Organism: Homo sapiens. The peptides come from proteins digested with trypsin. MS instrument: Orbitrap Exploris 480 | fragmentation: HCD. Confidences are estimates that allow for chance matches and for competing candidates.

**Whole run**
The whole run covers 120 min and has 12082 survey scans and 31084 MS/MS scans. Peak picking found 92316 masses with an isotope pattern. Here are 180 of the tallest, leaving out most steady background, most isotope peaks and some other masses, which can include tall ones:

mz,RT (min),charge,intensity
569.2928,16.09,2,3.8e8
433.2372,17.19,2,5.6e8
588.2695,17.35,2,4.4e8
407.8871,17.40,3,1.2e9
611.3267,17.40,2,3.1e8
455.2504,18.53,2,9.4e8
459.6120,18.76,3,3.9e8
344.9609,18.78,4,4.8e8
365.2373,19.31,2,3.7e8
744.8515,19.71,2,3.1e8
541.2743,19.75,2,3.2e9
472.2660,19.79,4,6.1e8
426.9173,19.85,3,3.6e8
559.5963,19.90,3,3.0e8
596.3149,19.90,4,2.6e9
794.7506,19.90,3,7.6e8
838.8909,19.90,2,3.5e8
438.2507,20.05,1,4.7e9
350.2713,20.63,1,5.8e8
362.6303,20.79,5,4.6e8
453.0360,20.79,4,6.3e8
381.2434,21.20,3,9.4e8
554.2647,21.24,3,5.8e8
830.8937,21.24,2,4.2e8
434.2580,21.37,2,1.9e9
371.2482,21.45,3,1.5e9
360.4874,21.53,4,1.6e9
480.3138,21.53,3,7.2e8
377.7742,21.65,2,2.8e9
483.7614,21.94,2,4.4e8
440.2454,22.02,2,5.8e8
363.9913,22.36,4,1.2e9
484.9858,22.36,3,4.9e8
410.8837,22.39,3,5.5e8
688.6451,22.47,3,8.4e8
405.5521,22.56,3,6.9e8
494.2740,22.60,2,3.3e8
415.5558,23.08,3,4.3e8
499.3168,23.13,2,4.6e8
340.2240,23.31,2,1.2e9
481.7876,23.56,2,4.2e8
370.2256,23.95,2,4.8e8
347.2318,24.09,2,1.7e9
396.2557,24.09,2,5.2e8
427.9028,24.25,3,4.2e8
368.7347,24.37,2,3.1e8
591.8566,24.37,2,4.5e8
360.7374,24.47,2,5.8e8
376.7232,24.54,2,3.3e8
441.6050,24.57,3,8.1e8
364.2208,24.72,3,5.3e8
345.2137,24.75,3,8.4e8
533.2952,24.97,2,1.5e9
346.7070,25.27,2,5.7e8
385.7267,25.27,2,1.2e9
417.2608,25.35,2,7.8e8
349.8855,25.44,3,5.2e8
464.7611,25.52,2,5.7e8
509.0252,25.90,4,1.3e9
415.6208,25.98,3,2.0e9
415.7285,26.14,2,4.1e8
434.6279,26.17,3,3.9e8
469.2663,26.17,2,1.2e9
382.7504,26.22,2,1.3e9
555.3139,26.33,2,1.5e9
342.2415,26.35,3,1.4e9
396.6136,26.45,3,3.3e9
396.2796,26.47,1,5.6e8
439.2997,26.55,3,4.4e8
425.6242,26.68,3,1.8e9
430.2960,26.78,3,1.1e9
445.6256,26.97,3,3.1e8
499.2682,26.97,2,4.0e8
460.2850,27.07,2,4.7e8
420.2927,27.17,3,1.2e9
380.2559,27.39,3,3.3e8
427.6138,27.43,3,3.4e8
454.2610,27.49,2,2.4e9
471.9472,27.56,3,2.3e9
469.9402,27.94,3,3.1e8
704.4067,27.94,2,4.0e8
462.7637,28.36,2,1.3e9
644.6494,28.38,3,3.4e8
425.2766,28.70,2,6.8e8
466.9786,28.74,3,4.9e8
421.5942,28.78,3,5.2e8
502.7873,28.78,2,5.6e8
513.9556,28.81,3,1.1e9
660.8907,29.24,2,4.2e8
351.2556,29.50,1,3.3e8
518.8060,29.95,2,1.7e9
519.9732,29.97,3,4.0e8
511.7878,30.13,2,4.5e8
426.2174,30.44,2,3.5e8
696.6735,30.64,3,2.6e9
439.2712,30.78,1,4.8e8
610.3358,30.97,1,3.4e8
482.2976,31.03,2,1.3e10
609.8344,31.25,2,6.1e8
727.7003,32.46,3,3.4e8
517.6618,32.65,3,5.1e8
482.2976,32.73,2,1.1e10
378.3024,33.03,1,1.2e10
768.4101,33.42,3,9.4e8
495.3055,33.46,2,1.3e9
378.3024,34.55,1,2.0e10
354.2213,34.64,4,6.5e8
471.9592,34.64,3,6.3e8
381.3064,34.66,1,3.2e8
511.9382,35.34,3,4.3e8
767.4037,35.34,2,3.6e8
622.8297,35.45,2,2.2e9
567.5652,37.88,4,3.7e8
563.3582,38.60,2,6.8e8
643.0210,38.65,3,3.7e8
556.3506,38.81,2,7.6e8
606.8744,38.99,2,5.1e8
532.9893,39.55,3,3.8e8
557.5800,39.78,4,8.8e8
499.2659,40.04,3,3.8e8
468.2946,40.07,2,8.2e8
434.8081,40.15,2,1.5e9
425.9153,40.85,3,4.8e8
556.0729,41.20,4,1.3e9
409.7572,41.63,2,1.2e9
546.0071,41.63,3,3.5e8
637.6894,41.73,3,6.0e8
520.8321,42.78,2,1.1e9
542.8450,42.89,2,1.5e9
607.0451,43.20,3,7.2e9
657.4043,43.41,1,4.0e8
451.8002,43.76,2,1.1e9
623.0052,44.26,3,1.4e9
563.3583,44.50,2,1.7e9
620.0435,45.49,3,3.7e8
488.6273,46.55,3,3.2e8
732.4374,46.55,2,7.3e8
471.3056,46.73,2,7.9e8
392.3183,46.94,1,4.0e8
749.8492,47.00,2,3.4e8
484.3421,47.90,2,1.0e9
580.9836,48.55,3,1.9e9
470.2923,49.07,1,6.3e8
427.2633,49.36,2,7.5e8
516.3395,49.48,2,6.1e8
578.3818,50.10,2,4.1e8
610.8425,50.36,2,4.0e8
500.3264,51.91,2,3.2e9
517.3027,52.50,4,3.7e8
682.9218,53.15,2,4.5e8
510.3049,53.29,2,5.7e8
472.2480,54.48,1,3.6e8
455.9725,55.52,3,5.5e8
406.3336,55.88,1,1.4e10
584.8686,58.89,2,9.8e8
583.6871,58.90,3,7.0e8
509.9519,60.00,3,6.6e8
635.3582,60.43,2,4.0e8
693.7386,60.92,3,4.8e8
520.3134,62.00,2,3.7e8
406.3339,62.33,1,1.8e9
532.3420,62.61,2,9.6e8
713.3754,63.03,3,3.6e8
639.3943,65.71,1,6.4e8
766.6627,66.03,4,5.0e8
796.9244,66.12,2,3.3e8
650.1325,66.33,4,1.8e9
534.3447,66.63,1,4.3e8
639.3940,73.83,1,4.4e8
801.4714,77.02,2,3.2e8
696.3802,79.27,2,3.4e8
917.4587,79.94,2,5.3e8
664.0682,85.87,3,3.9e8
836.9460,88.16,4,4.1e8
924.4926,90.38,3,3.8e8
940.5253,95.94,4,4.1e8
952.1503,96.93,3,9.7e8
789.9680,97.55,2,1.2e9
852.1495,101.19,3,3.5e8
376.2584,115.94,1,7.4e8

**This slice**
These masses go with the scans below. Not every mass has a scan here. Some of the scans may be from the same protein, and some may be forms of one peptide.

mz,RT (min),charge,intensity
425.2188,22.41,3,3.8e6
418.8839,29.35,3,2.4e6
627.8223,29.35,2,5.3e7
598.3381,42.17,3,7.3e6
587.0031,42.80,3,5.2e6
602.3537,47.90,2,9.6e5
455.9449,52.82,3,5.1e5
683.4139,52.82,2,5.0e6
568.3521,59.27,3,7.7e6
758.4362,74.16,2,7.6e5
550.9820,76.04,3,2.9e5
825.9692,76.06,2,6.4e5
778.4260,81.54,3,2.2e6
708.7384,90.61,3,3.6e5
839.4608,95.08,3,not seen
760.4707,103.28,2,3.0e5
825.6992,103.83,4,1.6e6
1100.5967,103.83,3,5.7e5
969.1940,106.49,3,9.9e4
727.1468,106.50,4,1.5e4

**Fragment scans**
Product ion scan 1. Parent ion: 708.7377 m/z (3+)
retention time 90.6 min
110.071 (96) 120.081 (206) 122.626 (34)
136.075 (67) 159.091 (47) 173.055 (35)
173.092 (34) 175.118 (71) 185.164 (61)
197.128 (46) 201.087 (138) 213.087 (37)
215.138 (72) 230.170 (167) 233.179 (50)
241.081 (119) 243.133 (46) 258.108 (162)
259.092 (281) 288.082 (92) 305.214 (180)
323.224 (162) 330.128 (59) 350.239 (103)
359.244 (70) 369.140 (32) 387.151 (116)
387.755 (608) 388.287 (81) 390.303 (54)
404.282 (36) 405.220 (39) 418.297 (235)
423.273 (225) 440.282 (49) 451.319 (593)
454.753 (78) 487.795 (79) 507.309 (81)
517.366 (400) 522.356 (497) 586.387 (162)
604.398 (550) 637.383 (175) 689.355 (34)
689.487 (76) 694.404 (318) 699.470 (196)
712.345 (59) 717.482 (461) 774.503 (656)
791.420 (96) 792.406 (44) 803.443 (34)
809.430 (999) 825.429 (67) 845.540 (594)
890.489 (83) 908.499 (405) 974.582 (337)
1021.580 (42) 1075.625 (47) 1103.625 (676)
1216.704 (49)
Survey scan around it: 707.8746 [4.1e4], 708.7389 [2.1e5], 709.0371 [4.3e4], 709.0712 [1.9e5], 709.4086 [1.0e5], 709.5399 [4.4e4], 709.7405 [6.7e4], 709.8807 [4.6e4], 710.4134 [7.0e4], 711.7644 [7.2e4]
Interpretation: [TMTpro]-LVSIGAEEIVDGN[Deamidated]AK[TMTpro]
Assignment confidence: 99%
Ions assigned:
y5	809.430
b8	1103.625
b5	774.503
b6	845.540
y1	451.319
b3	604.398
y2	522.356
b4	717.482
y6	908.499
b2	517.366
b7	974.582
y4	694.404
int EE	259.092
b1	418.297
b4-H2O	699.470
whole tag	305.214
y3	637.383
b3-H2O	586.387
int GAE	258.108
int AE	201.087
int EE-H2O	241.081
int GAEE	387.151
y5-H2O	791.420
int DGN[Deamidated]	288.082
y6-H2O	890.489
y6++	454.753
a4	689.487
int EI-CO	215.138
int AEE	330.128
a1	390.303
b9	1216.704
a8	1075.625
int EI	243.133
y5-NH3	792.406
y7	1021.580
y5++	405.220
int DG	173.055
int AE-CO	173.092

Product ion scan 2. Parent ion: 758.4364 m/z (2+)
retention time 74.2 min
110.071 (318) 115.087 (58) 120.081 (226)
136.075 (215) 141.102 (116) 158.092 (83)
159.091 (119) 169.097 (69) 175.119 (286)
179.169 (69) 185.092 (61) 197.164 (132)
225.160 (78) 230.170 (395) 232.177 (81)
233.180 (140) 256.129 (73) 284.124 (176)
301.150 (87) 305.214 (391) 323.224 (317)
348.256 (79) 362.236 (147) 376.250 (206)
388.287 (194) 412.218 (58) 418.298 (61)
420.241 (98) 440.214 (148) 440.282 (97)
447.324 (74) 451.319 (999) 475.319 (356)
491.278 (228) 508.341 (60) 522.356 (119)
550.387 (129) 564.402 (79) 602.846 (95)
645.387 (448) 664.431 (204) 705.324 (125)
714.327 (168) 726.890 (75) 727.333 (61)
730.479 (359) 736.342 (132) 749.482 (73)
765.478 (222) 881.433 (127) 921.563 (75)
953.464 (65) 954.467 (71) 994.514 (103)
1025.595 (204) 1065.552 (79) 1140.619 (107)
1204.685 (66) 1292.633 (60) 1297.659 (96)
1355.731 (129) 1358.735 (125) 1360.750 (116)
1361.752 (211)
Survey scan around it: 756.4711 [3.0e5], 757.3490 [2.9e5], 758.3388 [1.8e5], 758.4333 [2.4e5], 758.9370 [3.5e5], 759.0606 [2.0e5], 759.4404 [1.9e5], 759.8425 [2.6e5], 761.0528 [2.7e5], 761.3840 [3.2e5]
Interpretation: [TMTpro]-AN[Deamidated]FENLAK[TMTpro]
Assignment confidence: 99%
Ions assigned:
y1	451.319
whole tag	305.214
b2	491.278
immonium F	120.081
b1	376.250
y6	1025.595
b5	881.433
y2	522.356
y7	1140.619
b6	994.514
b7	1065.552
a1	348.256
y4	749.482

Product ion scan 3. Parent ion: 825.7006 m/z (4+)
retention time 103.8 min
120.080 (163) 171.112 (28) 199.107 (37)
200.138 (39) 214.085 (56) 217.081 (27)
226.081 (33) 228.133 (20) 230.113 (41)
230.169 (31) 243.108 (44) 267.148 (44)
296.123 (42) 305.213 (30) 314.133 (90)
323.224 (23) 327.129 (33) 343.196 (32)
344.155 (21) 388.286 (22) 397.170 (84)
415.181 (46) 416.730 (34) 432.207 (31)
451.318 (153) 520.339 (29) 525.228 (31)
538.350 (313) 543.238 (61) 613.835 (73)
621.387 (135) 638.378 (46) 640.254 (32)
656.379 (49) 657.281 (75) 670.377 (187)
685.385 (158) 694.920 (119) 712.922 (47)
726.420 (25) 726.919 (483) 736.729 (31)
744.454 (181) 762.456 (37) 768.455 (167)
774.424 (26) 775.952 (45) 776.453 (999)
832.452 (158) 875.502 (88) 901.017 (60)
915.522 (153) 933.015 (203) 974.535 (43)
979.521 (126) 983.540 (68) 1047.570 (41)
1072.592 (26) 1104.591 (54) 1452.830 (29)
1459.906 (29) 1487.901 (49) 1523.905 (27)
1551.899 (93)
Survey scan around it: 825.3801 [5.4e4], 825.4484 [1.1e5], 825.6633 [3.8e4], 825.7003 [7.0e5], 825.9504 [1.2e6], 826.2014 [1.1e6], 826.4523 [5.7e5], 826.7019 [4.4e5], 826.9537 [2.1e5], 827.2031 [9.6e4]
Interpretation: [TMTpro]-FNRPFLM[Oxidation]IIVPTDTQNIFFM[Oxidation]SK[TMTpro]
Assignment confidence: 99%
Ions assigned:
b10++	776.453
b9++	726.919
y2	538.350
b13++	933.015
b8++	670.377
y4-CH4SO	768.455
immonium F	120.080
y3	685.385
y4	832.452
y1	451.318
y5-CH4SO	915.522
y3-CH4SO	621.387
y5	979.521
b10	1551.899
int PTD	314.133
b12++	875.502
int PTDTQN	657.281
b7++	613.835
b14++	983.540
int PTDTQ	543.238
b16++	1104.591
b10-CH4SO	1487.901
int PTDT	415.181
int QN	243.108
b14-H2O++	974.535
int PTD-H2O	296.123
b15++	1047.570
int TQ	230.113
int NI-CO	200.138
int PT	199.107
y4++	416.730
y3++	343.196
whole tag	305.213
y2-H2O	520.339
b9	1452.830
int PT-CO	171.112
int TD	217.081
a10	1523.905
int TQN	344.155
int NI	228.133

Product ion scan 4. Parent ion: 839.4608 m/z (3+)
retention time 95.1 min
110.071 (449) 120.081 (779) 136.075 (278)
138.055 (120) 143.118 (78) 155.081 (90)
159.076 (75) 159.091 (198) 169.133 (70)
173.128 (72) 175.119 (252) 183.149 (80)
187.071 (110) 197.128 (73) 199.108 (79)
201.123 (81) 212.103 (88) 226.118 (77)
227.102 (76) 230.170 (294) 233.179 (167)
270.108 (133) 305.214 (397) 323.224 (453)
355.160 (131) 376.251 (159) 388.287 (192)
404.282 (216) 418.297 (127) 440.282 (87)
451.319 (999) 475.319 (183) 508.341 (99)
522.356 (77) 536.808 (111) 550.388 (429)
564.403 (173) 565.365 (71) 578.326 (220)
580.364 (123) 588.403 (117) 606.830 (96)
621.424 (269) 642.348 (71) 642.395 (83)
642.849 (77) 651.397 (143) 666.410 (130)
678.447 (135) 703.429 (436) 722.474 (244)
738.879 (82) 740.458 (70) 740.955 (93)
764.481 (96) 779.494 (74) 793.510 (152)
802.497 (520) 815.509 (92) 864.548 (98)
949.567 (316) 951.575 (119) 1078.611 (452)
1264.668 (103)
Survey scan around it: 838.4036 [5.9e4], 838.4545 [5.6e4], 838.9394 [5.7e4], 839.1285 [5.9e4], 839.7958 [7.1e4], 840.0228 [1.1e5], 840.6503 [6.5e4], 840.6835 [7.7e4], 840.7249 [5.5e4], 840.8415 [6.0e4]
Interpretation: [TMTpro]-AVLDVFEEGTEASAATAVK[TMTpro]
Assignment confidence: 99%
Ions assigned:
y1	451.319
immonium F	120.081
b5	802.497
b7	1078.611
b4	703.429
y2	550.388
whole tag	305.214
b6	949.567
y3	621.424
y4	722.474
b2	475.319
b1	376.251
y5	793.510
y7	951.575
b3	588.403
int EG	187.071
b9	1264.668
y6	864.548
int GT	159.076

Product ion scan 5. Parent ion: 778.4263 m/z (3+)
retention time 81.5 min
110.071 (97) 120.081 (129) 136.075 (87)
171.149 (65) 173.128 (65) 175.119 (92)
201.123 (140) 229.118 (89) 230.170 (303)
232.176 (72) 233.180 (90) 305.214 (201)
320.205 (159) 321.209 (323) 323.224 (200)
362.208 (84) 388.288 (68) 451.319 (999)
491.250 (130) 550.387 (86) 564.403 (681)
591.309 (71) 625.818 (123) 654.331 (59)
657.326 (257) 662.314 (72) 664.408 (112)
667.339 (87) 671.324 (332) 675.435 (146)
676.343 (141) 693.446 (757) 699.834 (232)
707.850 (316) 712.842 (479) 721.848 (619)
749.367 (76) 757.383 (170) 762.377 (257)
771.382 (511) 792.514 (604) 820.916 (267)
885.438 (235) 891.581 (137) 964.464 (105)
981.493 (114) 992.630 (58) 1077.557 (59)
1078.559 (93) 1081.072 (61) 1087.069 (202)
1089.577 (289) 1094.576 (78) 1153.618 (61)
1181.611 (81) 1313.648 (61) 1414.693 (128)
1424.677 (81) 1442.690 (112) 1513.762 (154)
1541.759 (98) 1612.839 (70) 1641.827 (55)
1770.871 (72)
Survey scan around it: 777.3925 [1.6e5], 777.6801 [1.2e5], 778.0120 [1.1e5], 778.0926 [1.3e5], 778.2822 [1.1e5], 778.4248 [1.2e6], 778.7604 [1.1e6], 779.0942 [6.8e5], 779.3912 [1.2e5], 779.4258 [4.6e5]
Interpretation: [TMTpro]-FRDEELSC[Carbamidomethyl]TVVELK[TMTpro]
Assignment confidence: 99%
Ions assigned:
y1	451.319
y3	693.446
y2	564.403
b9++	721.848
y4	792.514
b10++	771.382
b9-H2O++	712.842
b8++	671.324
b11++	820.916
b10-H2O++	762.377
b12++	885.438
whole tag	305.214
a10	1513.762
y3-H2O	675.435
int LS	201.123
y5	891.581
b5++	491.250
immonium F	120.081
a9	1414.693
b5	981.493
b9	1442.690
b5-NH3	964.464
b10	1541.759
int VE	229.118
b3++	362.208
b7	1181.611
b9-H2O	1424.677
b6	1094.576
b8-H2O++	662.314
b7++	591.309
int LS-CO	173.128
a7	1153.618
b6-NH3	1077.557
y6	992.630

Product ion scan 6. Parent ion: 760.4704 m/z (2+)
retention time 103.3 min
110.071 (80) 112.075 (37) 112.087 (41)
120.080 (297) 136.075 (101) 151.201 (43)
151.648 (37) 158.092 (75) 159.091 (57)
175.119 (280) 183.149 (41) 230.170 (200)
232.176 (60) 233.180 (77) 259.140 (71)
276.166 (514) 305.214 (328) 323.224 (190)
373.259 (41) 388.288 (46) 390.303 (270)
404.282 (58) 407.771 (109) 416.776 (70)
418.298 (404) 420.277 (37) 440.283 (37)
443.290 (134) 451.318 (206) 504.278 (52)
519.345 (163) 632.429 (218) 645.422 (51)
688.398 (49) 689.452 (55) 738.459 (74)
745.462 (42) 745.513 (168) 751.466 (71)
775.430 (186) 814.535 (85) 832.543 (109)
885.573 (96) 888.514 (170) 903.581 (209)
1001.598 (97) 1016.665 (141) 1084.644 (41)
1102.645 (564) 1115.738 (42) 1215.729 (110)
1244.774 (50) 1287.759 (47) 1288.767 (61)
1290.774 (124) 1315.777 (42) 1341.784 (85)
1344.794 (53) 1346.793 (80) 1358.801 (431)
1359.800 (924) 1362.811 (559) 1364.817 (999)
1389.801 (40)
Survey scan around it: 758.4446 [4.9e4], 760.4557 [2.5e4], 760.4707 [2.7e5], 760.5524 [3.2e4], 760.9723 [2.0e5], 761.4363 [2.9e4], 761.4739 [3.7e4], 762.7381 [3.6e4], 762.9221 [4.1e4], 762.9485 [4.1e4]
Interpretation: [TMTpro]-ITLLSALVETR
Assignment confidence: 99%
Ions assigned:
y10	1102.645
y2	276.166
b1	418.298
whole tag	305.214
y1	175.119
a1	390.303
b3	632.429
b6	903.581
y7	775.430
y8	888.514
b4	745.513
b2	519.345
b7	1016.665
b5	832.543
y9	1001.598
b6-H2O	885.573
b5-H2O	814.535
y1-NH3	158.092
p-H2O++	751.466
y2-NH3	259.140
y4	504.278
b9	1244.774
y6	688.398
b8	1115.738
y10-H2O	1084.644
immonium R-NH3	112.087

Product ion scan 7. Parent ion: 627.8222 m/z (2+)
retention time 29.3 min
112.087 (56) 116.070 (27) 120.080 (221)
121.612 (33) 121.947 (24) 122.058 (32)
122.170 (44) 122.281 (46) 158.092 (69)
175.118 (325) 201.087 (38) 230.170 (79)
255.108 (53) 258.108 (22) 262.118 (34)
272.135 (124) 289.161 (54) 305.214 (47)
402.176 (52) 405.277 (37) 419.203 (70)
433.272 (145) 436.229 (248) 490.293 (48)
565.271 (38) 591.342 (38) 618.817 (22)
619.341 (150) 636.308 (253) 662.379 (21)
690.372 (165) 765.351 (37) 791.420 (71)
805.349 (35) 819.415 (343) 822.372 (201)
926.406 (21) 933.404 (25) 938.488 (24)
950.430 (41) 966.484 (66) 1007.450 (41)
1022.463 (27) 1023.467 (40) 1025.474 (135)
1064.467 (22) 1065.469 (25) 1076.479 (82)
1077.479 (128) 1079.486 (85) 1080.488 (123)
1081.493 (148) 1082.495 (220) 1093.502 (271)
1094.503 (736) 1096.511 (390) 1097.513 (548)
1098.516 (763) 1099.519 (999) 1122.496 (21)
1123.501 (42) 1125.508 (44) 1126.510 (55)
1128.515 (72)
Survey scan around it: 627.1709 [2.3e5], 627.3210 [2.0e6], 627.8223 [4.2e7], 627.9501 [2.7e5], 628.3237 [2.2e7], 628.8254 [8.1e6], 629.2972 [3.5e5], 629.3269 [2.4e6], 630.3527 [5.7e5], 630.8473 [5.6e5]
Interpretation: [TMTpro]-QGEAEFNR
Assignment confidence: 99%
Ions assigned:
b5	819.415
y1	175.118
y5	636.308
y3	436.229
immonium F	120.080
y7	822.372
b4	690.372
b3	619.341
b1	433.272
y2-NH3	272.135
a5	791.420
y3-NH3	419.203
y1-NH3	158.092
b6	966.484
immonium R-NH3	112.087
y2	289.161
b2	490.293
whole tag	305.214
a3	591.342
y4	565.271
a1	405.277
y6	765.351
y7-NH3	805.349
a6	938.488
p-H2O++	618.817
int GEA	258.108
a4	662.379

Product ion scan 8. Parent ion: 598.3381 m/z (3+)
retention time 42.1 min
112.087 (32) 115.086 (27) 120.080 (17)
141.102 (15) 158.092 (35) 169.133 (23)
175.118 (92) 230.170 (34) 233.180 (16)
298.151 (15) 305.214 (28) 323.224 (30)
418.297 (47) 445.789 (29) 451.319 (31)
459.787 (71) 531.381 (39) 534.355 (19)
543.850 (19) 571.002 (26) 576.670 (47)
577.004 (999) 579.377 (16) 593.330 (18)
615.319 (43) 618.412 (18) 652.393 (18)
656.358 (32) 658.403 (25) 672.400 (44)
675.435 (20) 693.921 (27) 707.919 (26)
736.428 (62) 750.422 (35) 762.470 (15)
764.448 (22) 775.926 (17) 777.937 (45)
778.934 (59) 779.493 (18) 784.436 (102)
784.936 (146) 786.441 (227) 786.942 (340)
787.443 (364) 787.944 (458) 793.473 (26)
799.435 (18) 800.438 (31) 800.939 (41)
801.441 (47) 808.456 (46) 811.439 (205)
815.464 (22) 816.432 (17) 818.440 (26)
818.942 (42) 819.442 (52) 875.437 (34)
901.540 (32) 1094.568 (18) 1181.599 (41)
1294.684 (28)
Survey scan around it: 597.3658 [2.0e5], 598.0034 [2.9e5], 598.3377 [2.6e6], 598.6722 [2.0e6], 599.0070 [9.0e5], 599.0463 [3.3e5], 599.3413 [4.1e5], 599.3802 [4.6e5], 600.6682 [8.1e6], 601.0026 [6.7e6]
Interpretation: [TMTpro]-LLSGSRPVTQAGM[Oxidation]R
Assignment confidence: 90%
Ions assigned:
p-CH4SO+++	577.004
y8-CH4SO	811.439
y1	175.118
b6++	459.787
b12++	736.428
b1	418.297
b13-NH3++	801.441
b10++	672.400
y6-CH4SO	615.319
b13-H2O++	800.939
b2	531.381
y1-NH3	158.092
y8	875.437
immonium R-NH3	112.087
b6-NH3	901.540
whole tag	305.214
b11++	707.919
b4	675.435
b3	618.412
b5	762.470

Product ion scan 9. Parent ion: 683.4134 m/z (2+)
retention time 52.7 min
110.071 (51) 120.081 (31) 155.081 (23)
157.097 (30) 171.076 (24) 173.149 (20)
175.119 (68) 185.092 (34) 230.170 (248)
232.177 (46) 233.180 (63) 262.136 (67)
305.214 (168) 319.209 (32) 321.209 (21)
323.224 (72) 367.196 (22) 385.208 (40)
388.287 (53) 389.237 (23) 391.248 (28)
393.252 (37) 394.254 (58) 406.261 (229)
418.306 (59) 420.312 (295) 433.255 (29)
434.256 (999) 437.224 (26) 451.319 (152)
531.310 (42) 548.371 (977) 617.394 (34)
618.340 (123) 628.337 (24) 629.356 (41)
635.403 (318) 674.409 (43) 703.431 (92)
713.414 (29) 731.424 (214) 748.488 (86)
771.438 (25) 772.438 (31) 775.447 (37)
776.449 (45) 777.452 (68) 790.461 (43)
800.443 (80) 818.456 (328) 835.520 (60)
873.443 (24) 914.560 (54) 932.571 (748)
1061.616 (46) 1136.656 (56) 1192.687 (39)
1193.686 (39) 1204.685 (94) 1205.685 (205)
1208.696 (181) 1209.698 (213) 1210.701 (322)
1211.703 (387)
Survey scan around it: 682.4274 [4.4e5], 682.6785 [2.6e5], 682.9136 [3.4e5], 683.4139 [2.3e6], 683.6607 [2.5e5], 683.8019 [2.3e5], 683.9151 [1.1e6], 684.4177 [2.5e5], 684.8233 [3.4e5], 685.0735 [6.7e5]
Interpretation: [TMTpro]-EPSLSPK[TMTpro]
Assignment confidence: 99%
Ions assigned:
b1	434.256
y2	548.371
y6	932.571
b5	818.456
y3	635.403
a1	406.261
b4	731.424
whole tag	305.214
y1	451.319
b3	618.340
a4	703.431
y4	748.488
b5-H2O	800.443
y5	835.520
y6-H2O	914.560
a5	790.461
p-H2O++	674.409
b2	531.310
int PSLS	385.208
int PS	185.092
y3-H2O	617.394
int PS-CO	157.097
b4-H2O	713.414

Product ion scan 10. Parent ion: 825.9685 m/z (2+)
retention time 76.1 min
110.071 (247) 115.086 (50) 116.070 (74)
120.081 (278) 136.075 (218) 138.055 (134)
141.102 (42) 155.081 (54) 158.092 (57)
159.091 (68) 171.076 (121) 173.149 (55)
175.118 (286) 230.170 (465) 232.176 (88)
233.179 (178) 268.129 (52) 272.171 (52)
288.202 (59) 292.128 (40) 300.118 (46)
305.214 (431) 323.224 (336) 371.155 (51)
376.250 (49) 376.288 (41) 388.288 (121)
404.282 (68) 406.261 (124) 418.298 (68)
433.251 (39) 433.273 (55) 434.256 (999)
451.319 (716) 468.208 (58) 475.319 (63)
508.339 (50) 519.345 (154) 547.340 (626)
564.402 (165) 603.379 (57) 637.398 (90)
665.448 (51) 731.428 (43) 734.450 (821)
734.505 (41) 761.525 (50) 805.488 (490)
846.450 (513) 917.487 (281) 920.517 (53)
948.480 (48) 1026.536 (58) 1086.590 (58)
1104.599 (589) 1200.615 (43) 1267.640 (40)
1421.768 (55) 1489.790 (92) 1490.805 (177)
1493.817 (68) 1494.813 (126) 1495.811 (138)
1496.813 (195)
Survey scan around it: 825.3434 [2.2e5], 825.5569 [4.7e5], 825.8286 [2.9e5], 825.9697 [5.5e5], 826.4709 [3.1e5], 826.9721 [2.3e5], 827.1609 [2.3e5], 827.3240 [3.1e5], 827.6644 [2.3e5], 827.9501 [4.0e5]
Interpretation: [TMTpro]-EIPSDAPWK[TMTpro]
Assignment confidence: 99%
Ions assigned:
b1	434.256
y3	734.450
y1	451.319
b2	547.340
y7	1104.599
b5	846.450
y4	805.488
whole tag	305.214
b6	917.487
a2	519.345
a1	406.261
y2	637.398
immonium W	159.091
y7-H2O	1086.590
int PSDAP	468.208
y5	920.517
int PSDA	371.155
int PSD	300.118
b8	1200.615
b4	731.428

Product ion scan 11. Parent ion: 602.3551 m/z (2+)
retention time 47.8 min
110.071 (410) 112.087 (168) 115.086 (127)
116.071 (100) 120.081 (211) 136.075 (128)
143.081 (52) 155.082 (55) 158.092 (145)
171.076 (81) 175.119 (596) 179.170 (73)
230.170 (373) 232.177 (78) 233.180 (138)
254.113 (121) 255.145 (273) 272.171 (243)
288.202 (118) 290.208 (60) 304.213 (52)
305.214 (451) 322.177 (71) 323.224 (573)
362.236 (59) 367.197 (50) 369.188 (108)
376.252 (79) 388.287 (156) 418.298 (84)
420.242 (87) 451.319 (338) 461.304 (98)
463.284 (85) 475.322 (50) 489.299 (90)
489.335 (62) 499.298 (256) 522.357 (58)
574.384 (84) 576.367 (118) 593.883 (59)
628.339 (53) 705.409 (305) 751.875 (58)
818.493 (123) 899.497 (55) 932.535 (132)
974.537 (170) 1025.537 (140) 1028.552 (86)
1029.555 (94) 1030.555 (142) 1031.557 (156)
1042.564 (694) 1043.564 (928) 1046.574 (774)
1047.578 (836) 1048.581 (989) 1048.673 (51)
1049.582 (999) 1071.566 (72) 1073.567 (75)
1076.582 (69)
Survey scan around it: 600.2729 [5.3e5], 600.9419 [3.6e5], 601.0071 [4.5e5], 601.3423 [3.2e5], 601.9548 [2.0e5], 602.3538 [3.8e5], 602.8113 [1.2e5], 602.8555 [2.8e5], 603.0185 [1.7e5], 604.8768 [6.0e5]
Interpretation: [TMTpro]-GTIEINPR
Assignment confidence: 99%
Ions assigned:
y1	175.119
whole tag	305.214
b4	705.409
y2-NH3	255.145
y4	499.298
y2	272.171
immonium R-NH3	112.087
y1-NH3	158.092
b6	932.535
b5	818.493
b3	576.367
y3-NH3	369.188
b2	463.284
b1	362.236
y5	628.339

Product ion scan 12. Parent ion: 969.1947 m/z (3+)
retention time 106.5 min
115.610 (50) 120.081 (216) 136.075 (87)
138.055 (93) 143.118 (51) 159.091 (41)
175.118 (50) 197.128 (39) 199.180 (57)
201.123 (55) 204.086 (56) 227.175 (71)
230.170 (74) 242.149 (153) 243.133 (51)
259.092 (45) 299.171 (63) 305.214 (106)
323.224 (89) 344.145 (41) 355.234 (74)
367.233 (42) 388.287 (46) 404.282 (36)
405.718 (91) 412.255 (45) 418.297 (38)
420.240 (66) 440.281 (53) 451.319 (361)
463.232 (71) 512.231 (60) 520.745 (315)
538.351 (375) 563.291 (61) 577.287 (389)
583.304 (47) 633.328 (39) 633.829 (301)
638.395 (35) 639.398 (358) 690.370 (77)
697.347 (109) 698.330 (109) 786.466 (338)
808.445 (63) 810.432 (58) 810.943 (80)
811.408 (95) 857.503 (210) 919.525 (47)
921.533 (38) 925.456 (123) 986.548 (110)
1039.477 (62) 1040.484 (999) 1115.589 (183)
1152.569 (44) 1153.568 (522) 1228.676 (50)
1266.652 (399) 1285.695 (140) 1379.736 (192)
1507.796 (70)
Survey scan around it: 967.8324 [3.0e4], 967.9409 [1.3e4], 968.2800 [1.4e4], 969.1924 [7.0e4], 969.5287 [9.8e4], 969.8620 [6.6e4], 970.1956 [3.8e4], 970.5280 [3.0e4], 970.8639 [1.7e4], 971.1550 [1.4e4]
Interpretation: [TMTpro]-DYNLN[Deamidated]DILLQLGIEEAFTSK[TMTpro]
Assignment confidence: 90%
Other candidates: [TMTpro]-DYN[Deamidated]LNDILLQLGIEEAFTSK[TMTpro] - 5%
These differ only in where the modification sits.
Ions assigned for the leading candidate:
b6	1040.484
b7	1153.568
b8	1266.652
y2	538.351
y1	451.319
y3	639.398
y4	786.466
immonium F	120.081
y5	857.503
b9	1379.736
y7	1115.589
int LQ	242.149
y9	1285.695
b5	925.456
y6	986.548
b3	697.347
whole tag	305.214
immonium Y	136.075
int LLQ	355.234
int IL	227.175
b10	1507.796
b1	420.240
int QLG	299.171
b4	810.432
int IL-CO	199.180
int IE	243.133
y8	1228.676
b2	583.304
int EE	259.092
int LQLG	412.255
int LN[Deamidated]D	344.145

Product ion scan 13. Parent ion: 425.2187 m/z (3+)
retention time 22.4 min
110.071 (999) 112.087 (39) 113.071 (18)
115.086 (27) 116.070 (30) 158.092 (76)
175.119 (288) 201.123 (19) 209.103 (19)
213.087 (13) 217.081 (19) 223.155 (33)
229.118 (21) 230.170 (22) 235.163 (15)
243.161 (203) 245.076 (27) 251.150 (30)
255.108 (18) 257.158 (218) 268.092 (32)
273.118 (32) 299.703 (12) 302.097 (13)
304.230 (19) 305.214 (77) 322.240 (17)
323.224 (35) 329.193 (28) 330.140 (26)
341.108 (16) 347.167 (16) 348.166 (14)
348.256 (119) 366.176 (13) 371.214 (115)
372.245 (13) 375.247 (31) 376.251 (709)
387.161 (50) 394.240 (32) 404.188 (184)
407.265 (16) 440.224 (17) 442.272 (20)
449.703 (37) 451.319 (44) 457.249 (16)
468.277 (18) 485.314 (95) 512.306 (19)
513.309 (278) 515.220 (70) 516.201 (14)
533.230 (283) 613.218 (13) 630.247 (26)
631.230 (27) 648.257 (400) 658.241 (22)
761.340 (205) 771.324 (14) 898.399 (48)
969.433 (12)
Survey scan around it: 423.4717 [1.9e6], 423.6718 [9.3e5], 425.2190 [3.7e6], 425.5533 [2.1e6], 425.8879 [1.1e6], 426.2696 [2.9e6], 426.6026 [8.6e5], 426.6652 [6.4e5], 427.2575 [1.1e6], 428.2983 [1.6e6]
Interpretation: [TMTpro]-AHLDEGGDR
Assignment confidence: 99%
Ions assigned:
immonium H	110.071
b1	376.251
y6	648.257
y1	175.119
y5	533.230
b2	513.309
b2++	257.158
y7	761.340
y4	404.188
a1	348.256
b4++	371.214
a2	485.314
whole tag	305.214
y1-NH3	158.092
y5-H2O	515.220
y4-NH3	387.161
y8	898.399
immonium R-NH3	112.087
y8++	449.703
int HL-CO	223.155
y2-NH3	273.118
int HL	251.150
y6-NH3	631.230
int DE	245.076
y3-NH3	330.140
y6-H2O	630.247
int LD	229.118
int LD-CO	201.123
int DE-CO	217.081
y3	347.167
y5-NH3	516.201
int DEG	302.097
int HLD	366.176

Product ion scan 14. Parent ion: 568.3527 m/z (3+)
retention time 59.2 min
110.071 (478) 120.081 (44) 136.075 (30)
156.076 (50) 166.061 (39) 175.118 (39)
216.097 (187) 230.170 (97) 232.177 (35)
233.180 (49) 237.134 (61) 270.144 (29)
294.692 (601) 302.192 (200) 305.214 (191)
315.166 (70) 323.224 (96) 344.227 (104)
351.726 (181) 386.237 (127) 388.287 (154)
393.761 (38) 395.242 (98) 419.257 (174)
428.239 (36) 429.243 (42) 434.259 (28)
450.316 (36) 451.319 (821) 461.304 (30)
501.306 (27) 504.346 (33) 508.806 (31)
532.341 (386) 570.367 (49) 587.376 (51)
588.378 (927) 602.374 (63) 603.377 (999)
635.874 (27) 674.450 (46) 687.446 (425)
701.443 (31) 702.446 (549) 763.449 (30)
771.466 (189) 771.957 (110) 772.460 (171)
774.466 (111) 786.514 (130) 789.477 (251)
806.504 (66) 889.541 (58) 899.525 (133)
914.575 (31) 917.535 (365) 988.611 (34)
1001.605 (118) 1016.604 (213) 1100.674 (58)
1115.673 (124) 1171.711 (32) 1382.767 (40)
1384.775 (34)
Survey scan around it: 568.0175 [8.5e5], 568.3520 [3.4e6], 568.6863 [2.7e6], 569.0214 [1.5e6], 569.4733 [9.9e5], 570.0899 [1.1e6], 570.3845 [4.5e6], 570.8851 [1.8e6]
Interpretation: [TMTpro]-NLAVSQVVHK[TMTpro]
Assignment confidence: 99%
Ions assigned:
b3	603.377
y2	588.378
y1	451.319
y2++	294.692
b4	702.446
immonium H	110.071
y3	687.446
b2	532.341
b6	917.535
b5	789.477
b7	1016.604
whole tag	305.214
b5-H2O	771.466
int SQ	216.097
b1	419.257
b6-H2O	899.525
y4	786.514
b8	1115.673
y6	1001.605
y3++	344.227
int VSQ	315.166
int VH	237.134
a6	889.541
y7	1100.674
y2-H2O	570.367
a4	674.450
y4++	393.761
a7	988.611
a2	504.346
y8	1171.711
y5	914.575
y6++	501.306

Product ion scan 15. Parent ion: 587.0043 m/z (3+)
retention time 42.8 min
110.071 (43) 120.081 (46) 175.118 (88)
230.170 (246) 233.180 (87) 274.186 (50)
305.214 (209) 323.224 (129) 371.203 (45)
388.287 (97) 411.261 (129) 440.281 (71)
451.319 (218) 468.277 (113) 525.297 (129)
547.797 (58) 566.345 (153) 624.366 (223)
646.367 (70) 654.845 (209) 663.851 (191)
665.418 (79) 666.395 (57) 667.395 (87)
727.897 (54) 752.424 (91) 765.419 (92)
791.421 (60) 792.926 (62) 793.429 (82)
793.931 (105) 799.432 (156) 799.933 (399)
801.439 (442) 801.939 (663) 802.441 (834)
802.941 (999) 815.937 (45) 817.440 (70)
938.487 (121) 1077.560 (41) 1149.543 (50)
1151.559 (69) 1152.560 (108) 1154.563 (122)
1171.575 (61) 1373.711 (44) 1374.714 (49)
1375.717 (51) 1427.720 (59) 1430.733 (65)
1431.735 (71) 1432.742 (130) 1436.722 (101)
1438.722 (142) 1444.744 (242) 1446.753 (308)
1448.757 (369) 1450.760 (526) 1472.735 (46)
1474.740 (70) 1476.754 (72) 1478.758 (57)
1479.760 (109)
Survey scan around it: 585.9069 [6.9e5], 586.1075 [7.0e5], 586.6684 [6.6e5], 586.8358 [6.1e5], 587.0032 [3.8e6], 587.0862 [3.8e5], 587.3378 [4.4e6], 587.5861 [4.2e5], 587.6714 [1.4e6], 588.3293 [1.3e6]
Interpretation: [TMTpro]-YGVQADRVDK[TMTpro]
Assignment confidence: 99%
Ions assigned:
b3	624.366
y1	451.319
whole tag	305.214
b9++	654.845
y2	566.345
b2	525.297
y4++	411.261
b6	938.487
b1	468.277
b4	752.424
y3	665.418
a1	440.281
y9++	646.367
b7++	547.797
b7-NH3	1077.560

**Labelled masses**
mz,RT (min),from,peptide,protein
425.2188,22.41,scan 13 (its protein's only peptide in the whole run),[TMTpro]-AHLDEGGDR,ITGA11 (rests on one peptide)
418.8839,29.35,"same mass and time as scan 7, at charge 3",[TMTpro]-QGEAEFNR,ACTN4
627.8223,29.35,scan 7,[TMTpro]-QGEAEFNR,ACTN4
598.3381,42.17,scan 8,[TMTpro]-LLSGSRPVTQAGM[Oxidation]R,CD55
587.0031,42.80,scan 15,[TMTpro]-YGVQADRVDK[TMTpro],CTTN
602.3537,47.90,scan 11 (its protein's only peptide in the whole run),[TMTpro]-GTIEINPR,CRYZ (rests on one peptide)
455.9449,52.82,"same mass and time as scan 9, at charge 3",[TMTpro]-EPSLSPK[TMTpro],CD55 (or a close relative)
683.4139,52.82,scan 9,[TMTpro]-EPSLSPK[TMTpro],CD55 (or a close relative)
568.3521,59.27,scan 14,[TMTpro]-NLAVSQVVHK[TMTpro],SERPINA3
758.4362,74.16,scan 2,[TMTpro]-AN[Deamidated]FENLAK[TMTpro],CTTN
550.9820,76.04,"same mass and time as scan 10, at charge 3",[TMTpro]-EIPSDAPWK[TMTpro],MAOB
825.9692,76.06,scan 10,[TMTpro]-EIPSDAPWK[TMTpro],MAOB
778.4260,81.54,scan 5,[TMTpro]-FRDEELSC[Carbamidomethyl]TVVELK[TMTpro],SERPINA3
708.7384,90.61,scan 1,[TMTpro]-LVSIGAEEIVDGN[Deamidated]AK[TMTpro],ACTN4
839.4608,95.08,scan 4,[TMTpro]-AVLDVFEEGTEASAATAVK[TMTpro],SERPINA3
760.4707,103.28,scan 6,[TMTpro]-ITLLSALVETR,SERPINA3
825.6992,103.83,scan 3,[TMTpro]-FNRPFLM[Oxidation]IIVPTDTQNIFFM[Oxidation]SK[TMTpro],SERPINA3
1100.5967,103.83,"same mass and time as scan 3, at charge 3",[TMTpro]-FNRPFLM[Oxidation]IIVPTDTQNIFFM[Oxidation]SK[TMTpro],SERPINA3
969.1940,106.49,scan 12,[TMTpro]-DYNLN[Deamidated]DILLQLGIEEAFTSK[TMTpro] (site uncertain),SERPINA3
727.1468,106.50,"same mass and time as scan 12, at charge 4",[TMTpro]-DYNLN[Deamidated]DILLQLGIEEAFTSK[TMTpro] (site uncertain),SERPINA3

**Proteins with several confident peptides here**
- Scans 1 and 7: 2 peptides of Alpha-actinin-4 (ACTN4, O43707). These scans cover residues 126-140 and 806-813 of its 911 residues.
- Scans 2 and 15: 2 peptides of Src substrate cortactin (CTTN, Q14247). These scans cover residues 162-171 and 352-359 of its 550 residues.
- Scans 3, 4, 5, 6, 12 and 14: 6 peptides of Alpha-1-antichymotrypsin (SERPINA3, P01011). These scans cover residues 254-267, 321-340, 351-390 and 395-416 of its 423 residues.
- Scans 8 and 9: 2 peptides of Isoform 1 of Complement decay-accelerating factor (CD55, P08174-2). These scans cover residues 136-142 and 358-371 of its 440 residues. 1 of the peptides could also come from a close relative.